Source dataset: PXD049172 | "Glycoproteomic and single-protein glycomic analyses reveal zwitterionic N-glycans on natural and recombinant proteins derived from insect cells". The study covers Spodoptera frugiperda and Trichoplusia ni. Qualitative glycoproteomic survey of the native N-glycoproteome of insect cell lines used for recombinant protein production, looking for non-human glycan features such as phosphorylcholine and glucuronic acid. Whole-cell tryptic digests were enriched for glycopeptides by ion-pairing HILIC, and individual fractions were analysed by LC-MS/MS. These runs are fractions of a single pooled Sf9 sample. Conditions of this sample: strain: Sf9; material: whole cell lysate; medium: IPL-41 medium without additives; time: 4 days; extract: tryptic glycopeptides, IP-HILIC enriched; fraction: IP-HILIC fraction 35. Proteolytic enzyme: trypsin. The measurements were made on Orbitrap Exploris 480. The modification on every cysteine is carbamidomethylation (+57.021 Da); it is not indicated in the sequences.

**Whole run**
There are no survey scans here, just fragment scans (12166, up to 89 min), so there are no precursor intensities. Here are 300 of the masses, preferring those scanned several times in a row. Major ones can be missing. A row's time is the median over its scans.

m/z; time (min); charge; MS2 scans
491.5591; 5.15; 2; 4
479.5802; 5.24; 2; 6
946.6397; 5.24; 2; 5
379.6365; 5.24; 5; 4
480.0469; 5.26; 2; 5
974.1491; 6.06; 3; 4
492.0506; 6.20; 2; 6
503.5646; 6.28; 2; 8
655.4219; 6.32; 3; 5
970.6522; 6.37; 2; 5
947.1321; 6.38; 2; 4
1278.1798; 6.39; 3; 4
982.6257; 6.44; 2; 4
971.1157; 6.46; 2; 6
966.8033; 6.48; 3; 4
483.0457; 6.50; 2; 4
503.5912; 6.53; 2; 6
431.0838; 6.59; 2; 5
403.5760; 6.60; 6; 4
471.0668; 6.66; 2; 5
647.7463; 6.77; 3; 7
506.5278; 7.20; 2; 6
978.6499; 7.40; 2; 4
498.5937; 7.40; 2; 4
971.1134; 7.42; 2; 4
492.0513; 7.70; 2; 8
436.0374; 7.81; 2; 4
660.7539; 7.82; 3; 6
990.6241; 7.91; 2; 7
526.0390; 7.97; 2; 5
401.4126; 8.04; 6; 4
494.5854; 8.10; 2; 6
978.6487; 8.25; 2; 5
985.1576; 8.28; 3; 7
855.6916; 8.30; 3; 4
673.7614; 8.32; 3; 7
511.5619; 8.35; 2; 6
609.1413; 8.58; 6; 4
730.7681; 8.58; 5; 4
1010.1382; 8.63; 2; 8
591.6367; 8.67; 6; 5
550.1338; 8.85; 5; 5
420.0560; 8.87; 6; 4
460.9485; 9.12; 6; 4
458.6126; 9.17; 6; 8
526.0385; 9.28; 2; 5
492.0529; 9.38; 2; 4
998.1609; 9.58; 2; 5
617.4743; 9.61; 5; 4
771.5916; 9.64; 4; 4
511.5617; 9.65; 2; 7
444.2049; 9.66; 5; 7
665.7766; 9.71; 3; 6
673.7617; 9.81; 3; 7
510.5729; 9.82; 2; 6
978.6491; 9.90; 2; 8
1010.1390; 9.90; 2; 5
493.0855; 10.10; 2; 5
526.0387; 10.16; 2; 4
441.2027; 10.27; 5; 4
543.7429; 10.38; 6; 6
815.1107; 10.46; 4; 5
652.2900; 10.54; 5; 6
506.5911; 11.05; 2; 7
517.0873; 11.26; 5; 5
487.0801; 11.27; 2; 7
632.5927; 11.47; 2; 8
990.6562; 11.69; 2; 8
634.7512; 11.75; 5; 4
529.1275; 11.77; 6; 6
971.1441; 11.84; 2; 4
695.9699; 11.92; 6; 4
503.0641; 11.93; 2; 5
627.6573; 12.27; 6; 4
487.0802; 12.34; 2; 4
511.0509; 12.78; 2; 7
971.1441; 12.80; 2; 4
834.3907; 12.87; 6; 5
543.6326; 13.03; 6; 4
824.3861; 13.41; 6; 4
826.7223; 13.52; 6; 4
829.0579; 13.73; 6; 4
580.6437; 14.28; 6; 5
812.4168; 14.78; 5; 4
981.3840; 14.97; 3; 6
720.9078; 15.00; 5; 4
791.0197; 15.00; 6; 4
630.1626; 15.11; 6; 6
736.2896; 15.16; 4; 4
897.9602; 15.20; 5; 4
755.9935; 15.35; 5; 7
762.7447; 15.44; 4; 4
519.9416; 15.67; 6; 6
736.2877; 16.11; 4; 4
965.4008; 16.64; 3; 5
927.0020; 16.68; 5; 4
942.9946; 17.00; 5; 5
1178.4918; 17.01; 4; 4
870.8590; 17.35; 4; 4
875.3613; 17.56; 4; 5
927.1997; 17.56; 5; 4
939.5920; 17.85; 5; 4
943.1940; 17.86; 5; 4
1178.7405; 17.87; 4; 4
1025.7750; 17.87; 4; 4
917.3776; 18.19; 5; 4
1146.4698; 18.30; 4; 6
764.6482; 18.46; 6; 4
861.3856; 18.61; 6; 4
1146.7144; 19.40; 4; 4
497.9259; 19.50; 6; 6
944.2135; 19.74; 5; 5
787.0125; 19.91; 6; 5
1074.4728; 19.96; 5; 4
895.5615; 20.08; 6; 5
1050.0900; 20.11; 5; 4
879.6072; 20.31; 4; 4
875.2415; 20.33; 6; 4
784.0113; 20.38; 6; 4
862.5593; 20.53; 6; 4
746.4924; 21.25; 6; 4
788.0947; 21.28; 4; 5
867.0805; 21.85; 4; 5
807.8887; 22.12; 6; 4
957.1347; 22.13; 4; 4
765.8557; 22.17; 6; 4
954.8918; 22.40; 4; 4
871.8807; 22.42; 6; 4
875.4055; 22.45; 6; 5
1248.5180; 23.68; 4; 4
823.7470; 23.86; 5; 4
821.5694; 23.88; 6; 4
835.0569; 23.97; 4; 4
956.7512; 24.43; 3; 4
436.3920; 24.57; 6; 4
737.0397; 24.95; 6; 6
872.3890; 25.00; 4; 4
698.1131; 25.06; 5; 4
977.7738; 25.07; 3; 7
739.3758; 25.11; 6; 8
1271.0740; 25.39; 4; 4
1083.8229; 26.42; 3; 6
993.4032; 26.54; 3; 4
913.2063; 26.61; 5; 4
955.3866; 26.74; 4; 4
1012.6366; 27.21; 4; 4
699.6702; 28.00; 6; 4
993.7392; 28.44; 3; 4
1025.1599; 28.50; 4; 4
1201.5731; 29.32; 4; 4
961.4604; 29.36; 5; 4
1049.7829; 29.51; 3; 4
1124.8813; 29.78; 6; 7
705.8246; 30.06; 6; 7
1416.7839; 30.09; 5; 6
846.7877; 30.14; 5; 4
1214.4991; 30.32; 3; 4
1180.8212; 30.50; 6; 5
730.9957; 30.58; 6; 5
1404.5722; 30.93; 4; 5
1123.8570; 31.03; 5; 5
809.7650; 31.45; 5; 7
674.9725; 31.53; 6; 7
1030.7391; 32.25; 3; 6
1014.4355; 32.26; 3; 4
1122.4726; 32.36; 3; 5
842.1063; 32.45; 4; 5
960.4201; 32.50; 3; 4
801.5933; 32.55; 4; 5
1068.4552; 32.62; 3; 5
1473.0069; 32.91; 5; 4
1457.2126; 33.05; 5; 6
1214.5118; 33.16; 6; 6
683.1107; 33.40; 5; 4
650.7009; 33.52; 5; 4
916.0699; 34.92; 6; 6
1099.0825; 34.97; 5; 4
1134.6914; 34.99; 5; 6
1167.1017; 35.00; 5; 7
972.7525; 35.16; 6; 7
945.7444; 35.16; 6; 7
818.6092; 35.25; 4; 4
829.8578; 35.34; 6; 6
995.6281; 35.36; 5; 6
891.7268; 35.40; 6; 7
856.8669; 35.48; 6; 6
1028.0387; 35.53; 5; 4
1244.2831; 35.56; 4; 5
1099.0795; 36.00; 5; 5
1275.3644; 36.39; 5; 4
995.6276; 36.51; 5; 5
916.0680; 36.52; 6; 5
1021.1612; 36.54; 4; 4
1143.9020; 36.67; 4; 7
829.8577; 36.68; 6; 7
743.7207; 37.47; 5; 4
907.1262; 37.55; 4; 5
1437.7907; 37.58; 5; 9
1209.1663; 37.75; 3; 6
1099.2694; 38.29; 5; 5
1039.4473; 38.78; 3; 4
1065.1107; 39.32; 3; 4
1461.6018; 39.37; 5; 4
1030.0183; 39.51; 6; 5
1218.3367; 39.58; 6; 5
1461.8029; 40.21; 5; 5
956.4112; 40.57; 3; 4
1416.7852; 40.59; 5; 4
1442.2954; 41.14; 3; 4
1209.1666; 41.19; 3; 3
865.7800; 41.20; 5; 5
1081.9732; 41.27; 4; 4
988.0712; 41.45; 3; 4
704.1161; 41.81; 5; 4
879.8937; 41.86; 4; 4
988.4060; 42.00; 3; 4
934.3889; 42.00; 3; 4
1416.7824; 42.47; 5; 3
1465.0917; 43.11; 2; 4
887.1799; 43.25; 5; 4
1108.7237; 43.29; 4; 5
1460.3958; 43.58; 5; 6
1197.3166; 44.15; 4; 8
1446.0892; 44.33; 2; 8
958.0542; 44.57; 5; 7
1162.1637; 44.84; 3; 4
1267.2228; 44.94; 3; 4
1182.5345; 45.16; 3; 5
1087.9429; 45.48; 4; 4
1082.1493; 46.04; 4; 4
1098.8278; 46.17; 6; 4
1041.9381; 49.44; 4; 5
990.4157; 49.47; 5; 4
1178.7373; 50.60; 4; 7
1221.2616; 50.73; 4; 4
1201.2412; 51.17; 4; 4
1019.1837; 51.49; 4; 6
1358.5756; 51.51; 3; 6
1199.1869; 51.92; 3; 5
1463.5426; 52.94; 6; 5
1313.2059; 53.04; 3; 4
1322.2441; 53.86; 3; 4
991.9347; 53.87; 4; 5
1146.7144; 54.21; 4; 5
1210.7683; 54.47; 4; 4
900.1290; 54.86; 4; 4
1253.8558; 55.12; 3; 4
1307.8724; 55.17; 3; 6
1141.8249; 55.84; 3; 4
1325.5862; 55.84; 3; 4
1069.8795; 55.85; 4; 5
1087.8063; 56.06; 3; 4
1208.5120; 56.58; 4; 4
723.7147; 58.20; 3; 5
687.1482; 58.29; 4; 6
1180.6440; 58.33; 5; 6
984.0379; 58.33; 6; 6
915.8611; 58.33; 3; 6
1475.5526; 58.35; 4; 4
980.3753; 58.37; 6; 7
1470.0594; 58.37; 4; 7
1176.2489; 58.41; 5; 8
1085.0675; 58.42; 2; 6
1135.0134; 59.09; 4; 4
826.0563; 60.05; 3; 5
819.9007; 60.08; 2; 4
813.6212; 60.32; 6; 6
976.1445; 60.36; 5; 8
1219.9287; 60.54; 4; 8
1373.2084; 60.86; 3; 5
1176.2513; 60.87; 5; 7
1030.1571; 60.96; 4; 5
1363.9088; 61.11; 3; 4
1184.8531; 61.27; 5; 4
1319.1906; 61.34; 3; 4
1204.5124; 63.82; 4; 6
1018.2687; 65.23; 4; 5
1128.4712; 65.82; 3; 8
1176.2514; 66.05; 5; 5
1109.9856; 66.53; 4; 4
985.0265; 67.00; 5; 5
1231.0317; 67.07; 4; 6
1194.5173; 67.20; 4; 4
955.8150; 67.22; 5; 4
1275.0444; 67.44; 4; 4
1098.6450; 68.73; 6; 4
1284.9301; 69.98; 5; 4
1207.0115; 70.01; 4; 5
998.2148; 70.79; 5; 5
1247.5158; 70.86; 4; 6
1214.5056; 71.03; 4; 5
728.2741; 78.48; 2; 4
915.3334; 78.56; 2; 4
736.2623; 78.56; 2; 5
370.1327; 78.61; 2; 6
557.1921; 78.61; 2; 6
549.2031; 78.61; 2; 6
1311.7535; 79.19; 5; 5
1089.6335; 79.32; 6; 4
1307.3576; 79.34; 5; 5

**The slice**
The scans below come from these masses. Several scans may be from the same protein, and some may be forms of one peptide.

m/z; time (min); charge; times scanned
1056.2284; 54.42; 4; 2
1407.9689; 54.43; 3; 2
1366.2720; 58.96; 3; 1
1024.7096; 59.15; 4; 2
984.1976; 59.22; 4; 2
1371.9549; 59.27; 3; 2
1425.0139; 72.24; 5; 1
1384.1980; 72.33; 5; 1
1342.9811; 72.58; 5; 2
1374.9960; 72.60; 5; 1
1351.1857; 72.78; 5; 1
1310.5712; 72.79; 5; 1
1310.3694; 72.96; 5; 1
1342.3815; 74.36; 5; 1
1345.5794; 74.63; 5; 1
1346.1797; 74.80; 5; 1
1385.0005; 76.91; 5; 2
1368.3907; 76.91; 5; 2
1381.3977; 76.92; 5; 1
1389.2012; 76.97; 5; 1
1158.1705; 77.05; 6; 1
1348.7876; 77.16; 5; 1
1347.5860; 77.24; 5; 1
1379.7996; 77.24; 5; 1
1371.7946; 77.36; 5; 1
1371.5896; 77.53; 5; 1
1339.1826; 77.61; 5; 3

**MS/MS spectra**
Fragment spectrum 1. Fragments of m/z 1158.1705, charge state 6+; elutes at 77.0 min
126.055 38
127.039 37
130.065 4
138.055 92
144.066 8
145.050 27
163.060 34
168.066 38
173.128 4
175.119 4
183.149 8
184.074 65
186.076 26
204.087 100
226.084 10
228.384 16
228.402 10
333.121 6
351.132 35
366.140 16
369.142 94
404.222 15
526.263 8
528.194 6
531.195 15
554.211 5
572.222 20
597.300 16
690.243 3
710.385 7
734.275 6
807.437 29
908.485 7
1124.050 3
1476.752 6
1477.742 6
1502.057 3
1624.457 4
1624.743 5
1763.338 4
Best candidate: unknown

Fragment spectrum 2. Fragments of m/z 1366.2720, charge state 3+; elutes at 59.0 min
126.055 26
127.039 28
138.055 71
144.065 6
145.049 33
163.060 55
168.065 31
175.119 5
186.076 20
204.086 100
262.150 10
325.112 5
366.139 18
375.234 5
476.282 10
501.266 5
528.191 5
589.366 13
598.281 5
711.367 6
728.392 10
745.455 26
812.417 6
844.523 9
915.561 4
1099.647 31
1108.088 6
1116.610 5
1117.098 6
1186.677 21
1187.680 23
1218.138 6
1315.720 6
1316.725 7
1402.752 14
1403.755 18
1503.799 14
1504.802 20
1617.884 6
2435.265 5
Best candidate: no confident match

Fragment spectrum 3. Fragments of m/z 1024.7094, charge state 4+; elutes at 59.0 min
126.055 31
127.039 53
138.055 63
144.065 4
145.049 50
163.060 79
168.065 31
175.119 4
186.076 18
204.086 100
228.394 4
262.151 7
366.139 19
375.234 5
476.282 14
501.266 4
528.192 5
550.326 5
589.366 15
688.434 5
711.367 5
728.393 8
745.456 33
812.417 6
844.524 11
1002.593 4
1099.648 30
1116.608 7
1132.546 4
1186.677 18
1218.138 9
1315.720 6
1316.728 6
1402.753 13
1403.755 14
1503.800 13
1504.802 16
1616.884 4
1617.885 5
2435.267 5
Best candidate: no confident match

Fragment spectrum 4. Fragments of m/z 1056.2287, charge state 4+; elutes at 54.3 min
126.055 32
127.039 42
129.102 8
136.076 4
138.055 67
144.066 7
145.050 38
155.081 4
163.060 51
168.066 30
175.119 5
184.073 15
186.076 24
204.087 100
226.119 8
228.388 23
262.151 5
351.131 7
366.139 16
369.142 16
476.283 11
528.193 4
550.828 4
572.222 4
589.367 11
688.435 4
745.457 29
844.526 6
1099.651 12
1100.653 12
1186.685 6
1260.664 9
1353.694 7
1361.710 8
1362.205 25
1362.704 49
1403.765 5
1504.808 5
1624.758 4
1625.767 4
Best candidate: unidentified

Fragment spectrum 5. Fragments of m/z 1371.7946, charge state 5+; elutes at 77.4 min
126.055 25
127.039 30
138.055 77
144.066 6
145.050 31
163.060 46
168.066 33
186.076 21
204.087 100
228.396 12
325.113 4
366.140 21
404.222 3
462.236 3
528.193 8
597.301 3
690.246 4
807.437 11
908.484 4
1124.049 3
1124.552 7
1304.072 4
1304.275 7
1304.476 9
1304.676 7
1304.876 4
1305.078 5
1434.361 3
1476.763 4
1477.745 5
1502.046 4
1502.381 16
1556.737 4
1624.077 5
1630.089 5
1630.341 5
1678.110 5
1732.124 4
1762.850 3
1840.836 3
Best candidate: no confident match

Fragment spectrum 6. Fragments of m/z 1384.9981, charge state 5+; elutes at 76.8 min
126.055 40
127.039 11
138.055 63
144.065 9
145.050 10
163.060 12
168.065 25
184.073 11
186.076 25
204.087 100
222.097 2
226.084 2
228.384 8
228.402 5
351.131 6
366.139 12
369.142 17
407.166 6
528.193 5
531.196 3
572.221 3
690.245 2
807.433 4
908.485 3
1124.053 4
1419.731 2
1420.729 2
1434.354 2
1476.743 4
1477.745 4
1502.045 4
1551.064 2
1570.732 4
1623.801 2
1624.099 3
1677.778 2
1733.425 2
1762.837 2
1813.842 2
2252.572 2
Best candidate: none found

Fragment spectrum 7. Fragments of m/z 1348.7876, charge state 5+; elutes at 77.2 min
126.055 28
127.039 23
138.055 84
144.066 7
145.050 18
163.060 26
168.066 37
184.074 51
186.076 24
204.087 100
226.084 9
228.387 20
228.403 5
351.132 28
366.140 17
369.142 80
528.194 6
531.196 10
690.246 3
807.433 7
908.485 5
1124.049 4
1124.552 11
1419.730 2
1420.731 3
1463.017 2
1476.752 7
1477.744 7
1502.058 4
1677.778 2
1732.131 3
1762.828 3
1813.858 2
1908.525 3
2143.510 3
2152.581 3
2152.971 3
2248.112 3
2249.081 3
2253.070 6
Best candidate: unknown

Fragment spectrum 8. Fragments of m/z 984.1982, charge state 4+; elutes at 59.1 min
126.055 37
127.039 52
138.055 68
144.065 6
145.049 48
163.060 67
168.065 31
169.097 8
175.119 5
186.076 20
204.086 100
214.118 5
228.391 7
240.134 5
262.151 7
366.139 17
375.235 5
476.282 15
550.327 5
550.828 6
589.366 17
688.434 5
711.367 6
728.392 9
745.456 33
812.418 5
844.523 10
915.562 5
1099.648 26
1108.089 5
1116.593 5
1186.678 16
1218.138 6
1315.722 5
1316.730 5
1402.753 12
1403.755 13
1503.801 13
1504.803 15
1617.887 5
Best candidate: no peptide assigned

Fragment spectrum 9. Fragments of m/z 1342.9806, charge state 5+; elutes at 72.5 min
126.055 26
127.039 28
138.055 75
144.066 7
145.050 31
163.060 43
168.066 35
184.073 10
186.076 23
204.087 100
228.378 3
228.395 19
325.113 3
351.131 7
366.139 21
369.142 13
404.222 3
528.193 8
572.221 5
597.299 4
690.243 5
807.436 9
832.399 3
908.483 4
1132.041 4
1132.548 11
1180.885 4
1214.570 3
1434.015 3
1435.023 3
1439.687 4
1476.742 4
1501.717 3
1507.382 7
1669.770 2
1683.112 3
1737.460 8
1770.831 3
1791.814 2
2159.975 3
Best candidate: unknown

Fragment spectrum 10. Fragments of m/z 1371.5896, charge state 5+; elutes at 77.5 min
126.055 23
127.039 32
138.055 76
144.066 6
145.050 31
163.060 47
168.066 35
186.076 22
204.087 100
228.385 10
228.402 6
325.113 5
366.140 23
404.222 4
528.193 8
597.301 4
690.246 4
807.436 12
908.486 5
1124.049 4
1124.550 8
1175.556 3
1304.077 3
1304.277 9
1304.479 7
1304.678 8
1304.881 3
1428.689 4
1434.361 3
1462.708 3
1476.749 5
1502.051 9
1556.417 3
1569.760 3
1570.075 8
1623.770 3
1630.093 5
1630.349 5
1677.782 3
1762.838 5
Best candidate: no reliable match

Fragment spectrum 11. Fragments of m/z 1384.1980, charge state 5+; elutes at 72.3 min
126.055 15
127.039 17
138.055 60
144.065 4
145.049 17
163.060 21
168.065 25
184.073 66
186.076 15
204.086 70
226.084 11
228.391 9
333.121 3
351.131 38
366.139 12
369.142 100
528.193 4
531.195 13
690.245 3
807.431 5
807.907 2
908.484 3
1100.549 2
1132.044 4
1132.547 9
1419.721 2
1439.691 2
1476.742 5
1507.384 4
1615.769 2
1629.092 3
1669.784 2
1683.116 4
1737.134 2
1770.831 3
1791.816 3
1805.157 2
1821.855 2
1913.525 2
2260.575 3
Best candidate: not identified

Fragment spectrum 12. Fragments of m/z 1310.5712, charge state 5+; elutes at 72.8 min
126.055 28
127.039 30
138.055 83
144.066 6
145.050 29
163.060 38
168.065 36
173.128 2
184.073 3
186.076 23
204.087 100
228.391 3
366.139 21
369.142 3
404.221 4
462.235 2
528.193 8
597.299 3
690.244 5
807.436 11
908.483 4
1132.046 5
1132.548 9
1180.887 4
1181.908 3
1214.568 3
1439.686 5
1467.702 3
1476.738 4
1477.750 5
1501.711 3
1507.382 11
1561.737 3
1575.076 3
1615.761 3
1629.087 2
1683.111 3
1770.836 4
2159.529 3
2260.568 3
Best candidate: none found

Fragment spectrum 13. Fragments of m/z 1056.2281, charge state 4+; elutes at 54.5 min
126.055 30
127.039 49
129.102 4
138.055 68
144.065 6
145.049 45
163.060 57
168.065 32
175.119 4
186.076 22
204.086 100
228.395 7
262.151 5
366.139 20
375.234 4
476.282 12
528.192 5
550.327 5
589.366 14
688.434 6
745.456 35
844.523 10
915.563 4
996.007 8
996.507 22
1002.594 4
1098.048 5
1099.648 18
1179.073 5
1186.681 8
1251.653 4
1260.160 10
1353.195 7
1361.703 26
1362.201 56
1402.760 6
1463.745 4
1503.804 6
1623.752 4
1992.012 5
Best candidate: CKSATQLN[+1702.5813]LTSESPSAVGVLTLSR, high, 90%
Annotation:
ion	m/z
ox HexNAc fragment	138.055
ox HexNAc fragment	144.065
ox HexNAc-2H2O	168.065
y1	175.119
ox HexNAc-H2O	186.076
ox HexNAc	204.086
y2	262.151
ox HexHexNAc	366.139
y3	375.234
y4	476.282
ox Hex2HexNAc	528.192
y11^2+	550.327
y5	589.366
y6	688.434
y7	745.456
y8	844.523
y9	915.563
y10	1002.594
y11	1099.648
y12	1186.681
Y0^2+	1260.160
Y1^2+	1361.703
Y1^2+ isotope	1362.201
y14	1402.760
y15	1503.804

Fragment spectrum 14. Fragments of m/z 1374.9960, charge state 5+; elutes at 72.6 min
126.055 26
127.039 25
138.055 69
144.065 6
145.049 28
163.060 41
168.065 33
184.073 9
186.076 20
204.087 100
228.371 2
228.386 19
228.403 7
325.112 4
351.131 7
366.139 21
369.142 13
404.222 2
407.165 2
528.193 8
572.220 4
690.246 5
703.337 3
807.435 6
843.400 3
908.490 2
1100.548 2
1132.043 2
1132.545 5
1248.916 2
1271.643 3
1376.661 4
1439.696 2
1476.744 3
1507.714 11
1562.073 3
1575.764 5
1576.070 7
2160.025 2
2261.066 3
Best candidate: no peptide assigned

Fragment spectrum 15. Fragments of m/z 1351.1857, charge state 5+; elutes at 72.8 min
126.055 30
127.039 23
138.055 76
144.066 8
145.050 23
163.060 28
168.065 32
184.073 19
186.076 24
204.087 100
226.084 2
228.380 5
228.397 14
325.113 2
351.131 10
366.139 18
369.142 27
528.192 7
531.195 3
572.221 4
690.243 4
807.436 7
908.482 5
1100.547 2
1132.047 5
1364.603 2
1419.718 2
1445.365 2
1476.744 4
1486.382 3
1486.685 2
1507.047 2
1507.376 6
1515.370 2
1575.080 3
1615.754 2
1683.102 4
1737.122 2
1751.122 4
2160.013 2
Best candidate: unidentified

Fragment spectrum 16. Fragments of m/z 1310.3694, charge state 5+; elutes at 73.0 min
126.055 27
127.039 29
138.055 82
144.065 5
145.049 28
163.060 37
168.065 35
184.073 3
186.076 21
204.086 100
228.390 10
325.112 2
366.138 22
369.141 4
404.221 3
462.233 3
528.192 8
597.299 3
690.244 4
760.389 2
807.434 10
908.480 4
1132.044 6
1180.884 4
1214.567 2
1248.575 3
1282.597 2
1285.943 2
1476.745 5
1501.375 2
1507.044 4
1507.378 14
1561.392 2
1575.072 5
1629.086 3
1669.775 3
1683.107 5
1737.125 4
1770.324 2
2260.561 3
Best candidate: none found

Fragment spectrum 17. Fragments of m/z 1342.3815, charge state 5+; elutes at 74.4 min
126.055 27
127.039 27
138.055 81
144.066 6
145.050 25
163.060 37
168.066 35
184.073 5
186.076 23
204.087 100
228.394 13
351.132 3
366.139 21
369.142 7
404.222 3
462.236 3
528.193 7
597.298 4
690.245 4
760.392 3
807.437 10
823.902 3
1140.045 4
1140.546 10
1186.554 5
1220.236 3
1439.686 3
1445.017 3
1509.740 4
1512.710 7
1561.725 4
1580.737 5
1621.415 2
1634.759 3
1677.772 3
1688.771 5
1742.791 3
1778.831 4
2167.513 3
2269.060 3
Best candidate: no confident match

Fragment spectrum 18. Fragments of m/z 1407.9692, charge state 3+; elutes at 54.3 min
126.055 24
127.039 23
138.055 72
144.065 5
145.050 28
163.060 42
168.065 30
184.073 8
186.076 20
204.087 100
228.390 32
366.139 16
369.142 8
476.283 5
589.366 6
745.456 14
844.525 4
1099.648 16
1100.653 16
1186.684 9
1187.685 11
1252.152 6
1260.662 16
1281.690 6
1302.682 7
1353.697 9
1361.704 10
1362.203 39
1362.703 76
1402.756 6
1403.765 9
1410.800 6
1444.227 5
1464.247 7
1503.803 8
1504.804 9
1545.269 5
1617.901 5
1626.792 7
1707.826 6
Best candidate: no confident match

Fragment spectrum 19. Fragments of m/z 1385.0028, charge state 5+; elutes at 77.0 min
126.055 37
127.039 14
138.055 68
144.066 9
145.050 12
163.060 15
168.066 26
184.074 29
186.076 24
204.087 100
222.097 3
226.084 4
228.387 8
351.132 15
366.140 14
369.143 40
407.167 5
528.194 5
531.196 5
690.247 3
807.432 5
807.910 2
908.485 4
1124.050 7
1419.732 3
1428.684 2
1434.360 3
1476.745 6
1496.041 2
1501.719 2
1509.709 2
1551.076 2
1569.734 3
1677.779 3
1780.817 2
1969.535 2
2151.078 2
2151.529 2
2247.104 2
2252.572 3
Best candidate: unassigned

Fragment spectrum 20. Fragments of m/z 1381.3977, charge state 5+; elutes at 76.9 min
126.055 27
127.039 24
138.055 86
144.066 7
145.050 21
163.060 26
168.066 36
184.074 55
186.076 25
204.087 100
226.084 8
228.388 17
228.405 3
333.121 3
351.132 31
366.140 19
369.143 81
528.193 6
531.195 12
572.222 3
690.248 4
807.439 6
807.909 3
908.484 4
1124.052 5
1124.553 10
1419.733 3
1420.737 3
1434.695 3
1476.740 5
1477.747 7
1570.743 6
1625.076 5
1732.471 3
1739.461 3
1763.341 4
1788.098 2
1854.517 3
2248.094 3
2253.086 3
Best candidate: no confident match

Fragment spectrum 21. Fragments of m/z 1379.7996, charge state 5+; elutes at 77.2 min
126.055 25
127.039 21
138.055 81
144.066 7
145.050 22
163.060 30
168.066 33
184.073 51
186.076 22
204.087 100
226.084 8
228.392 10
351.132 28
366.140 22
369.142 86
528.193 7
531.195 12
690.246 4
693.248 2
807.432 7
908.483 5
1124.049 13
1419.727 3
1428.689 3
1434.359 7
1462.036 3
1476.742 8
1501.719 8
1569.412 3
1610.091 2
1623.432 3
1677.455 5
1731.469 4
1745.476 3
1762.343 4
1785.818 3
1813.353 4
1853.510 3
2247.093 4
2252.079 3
Best candidate: no peptide assigned

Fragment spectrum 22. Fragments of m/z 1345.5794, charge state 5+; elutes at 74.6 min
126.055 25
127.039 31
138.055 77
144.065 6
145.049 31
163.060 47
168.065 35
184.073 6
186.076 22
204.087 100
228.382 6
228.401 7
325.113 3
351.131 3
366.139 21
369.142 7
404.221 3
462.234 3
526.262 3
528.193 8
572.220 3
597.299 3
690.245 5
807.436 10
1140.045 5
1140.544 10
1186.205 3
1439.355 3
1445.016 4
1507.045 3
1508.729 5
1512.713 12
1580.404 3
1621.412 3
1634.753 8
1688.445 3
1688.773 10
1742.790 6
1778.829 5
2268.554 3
Best candidate: no confident match

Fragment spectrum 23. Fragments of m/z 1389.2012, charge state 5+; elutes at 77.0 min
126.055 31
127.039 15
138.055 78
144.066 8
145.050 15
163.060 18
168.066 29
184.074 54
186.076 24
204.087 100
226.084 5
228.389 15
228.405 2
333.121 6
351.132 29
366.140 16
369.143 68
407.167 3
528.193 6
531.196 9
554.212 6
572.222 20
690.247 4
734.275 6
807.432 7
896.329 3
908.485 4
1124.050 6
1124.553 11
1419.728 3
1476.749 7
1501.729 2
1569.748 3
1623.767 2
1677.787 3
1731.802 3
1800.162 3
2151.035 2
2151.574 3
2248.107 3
Best candidate: unknown

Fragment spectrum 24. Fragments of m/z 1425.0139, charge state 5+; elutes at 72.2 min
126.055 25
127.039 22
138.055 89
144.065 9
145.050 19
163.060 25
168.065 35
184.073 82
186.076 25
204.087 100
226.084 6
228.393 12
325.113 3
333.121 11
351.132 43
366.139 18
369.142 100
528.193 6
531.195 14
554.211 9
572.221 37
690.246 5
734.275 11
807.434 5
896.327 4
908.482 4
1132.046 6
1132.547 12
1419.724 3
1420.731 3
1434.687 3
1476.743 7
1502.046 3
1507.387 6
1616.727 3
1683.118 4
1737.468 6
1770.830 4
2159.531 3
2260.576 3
Best candidate: none found

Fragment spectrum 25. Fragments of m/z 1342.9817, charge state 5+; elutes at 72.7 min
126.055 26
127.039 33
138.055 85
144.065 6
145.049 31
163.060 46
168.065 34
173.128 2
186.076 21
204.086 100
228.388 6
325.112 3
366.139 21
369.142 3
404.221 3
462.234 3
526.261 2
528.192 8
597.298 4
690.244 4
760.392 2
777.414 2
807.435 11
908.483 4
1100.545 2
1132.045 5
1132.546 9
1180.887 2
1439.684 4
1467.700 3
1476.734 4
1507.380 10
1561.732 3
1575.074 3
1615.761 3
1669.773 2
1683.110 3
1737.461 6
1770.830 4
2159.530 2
Best candidate: none found

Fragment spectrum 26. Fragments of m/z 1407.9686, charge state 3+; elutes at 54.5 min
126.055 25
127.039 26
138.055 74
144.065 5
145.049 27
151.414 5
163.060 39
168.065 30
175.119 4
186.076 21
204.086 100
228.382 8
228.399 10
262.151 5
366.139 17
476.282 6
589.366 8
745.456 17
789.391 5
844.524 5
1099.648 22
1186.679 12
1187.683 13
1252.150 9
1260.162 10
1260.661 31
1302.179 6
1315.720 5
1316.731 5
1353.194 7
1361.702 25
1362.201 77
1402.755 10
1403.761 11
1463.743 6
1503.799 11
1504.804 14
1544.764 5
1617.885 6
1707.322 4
Best candidate: CKSATQLN[+1702.5813]LTSESPSAVGVLTLSR, high, 90%
Annotation:
ion	m/z
ox HexNAc fragment	138.055
ox HexNAc fragment	144.065
ox HexNAc-2H2O	168.065
y1	175.119
ox HexNAc-H2O	186.076
ox HexNAc	204.086
y2	262.151
ox HexHexNAc	366.139
y4	476.282
y5	589.366
y7	745.456
b7	789.391
y8	844.524
y11	1099.648
y12	1186.679
y12 isotope	1187.683
Y0^2+	1260.162
y13	1315.720
y13 isotope	1316.731
Y1^2+	1361.702
Y1^2+ isotope	1362.201
y14	1402.755
y14 isotope	1403.761
y15	1503.799
y15 isotope	1504.804

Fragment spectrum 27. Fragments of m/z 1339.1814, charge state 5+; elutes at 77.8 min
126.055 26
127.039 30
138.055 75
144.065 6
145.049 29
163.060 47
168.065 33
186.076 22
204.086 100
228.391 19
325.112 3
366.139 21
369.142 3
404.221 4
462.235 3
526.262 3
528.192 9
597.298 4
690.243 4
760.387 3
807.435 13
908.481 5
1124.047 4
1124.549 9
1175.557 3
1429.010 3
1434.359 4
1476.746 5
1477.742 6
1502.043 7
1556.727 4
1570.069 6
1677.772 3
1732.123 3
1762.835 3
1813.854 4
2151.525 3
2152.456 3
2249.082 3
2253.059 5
Best candidate: no peptide assigned

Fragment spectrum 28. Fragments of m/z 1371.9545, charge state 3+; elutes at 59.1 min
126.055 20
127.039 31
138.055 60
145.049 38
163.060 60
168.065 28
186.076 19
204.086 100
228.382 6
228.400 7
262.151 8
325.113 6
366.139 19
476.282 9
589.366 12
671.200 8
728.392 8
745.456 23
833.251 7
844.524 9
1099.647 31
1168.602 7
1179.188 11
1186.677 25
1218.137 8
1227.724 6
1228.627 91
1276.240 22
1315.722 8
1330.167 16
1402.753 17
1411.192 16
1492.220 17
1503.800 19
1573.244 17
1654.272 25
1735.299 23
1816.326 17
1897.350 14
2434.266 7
Best candidate: not identified

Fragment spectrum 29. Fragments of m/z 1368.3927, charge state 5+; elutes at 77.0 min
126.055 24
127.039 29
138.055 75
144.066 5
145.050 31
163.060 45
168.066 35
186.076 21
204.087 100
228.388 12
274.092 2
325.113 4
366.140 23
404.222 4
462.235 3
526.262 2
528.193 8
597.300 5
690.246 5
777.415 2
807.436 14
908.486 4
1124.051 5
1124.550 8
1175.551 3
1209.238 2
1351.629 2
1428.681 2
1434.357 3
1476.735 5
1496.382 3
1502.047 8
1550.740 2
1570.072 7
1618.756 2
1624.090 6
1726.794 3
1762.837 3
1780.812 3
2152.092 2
Best candidate: no reliable match

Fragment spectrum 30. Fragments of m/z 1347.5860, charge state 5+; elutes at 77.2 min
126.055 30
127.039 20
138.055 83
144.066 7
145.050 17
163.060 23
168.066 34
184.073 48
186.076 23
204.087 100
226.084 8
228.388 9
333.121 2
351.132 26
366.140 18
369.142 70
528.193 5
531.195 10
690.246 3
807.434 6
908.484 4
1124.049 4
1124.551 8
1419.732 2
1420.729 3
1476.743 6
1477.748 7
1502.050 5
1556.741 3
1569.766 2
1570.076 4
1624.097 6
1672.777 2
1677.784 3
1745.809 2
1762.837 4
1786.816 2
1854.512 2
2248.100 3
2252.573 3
Best candidate: no peptide assigned

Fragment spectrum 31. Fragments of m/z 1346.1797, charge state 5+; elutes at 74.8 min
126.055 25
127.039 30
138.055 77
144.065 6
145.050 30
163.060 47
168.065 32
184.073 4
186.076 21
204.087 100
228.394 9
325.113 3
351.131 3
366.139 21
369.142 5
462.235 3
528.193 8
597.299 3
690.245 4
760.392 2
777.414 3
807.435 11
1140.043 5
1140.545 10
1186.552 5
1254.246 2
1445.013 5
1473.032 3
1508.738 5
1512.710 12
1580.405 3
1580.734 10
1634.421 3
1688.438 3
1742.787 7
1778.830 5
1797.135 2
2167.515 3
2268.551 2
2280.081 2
Best candidate: no confident match

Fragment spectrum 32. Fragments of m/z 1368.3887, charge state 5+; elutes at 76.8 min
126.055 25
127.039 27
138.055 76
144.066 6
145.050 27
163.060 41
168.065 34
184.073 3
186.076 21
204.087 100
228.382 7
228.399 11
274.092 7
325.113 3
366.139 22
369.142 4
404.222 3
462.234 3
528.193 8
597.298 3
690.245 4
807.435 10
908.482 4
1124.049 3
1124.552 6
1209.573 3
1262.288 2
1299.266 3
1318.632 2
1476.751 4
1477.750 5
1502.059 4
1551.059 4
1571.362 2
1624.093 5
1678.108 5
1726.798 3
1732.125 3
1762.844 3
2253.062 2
Best candidate: none found

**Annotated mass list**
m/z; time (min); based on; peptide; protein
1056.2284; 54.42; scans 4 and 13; CKSATQLN[+1702.5813]LTSESPSAVGVLTLSR; Lysosome-associated membrane glycoprotein 5 (A0A9R0DA81)
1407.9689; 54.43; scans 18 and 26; CKSATQLN[+1702.5813]LTSESPSAVGVLTLSR; Lysosome-associated membrane glycoprotein 5 (A0A9R0DA81)
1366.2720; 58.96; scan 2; not assigned; -
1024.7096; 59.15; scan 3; not assigned; -
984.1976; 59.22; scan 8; not assigned; -
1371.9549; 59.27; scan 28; not assigned; -
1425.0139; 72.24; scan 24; not assigned; -
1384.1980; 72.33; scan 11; not assigned; -
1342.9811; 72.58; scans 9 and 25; not assigned; -
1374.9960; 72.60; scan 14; not assigned; -
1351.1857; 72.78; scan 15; not assigned; -
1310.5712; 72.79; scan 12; not assigned; -
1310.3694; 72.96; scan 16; not assigned; -
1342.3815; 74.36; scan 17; not assigned; -
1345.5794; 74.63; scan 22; not assigned; -
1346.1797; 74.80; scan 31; not assigned; -
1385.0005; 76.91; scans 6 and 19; not assigned; -
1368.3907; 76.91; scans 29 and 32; not assigned; -
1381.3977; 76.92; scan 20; not assigned; -
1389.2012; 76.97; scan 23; not assigned; -
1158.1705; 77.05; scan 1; not assigned; -
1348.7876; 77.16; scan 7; not assigned; -
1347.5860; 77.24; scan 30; not assigned; -
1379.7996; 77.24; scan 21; not assigned; -
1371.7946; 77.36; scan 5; not assigned; -
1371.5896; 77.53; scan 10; not assigned; -
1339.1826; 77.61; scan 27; not assigned; -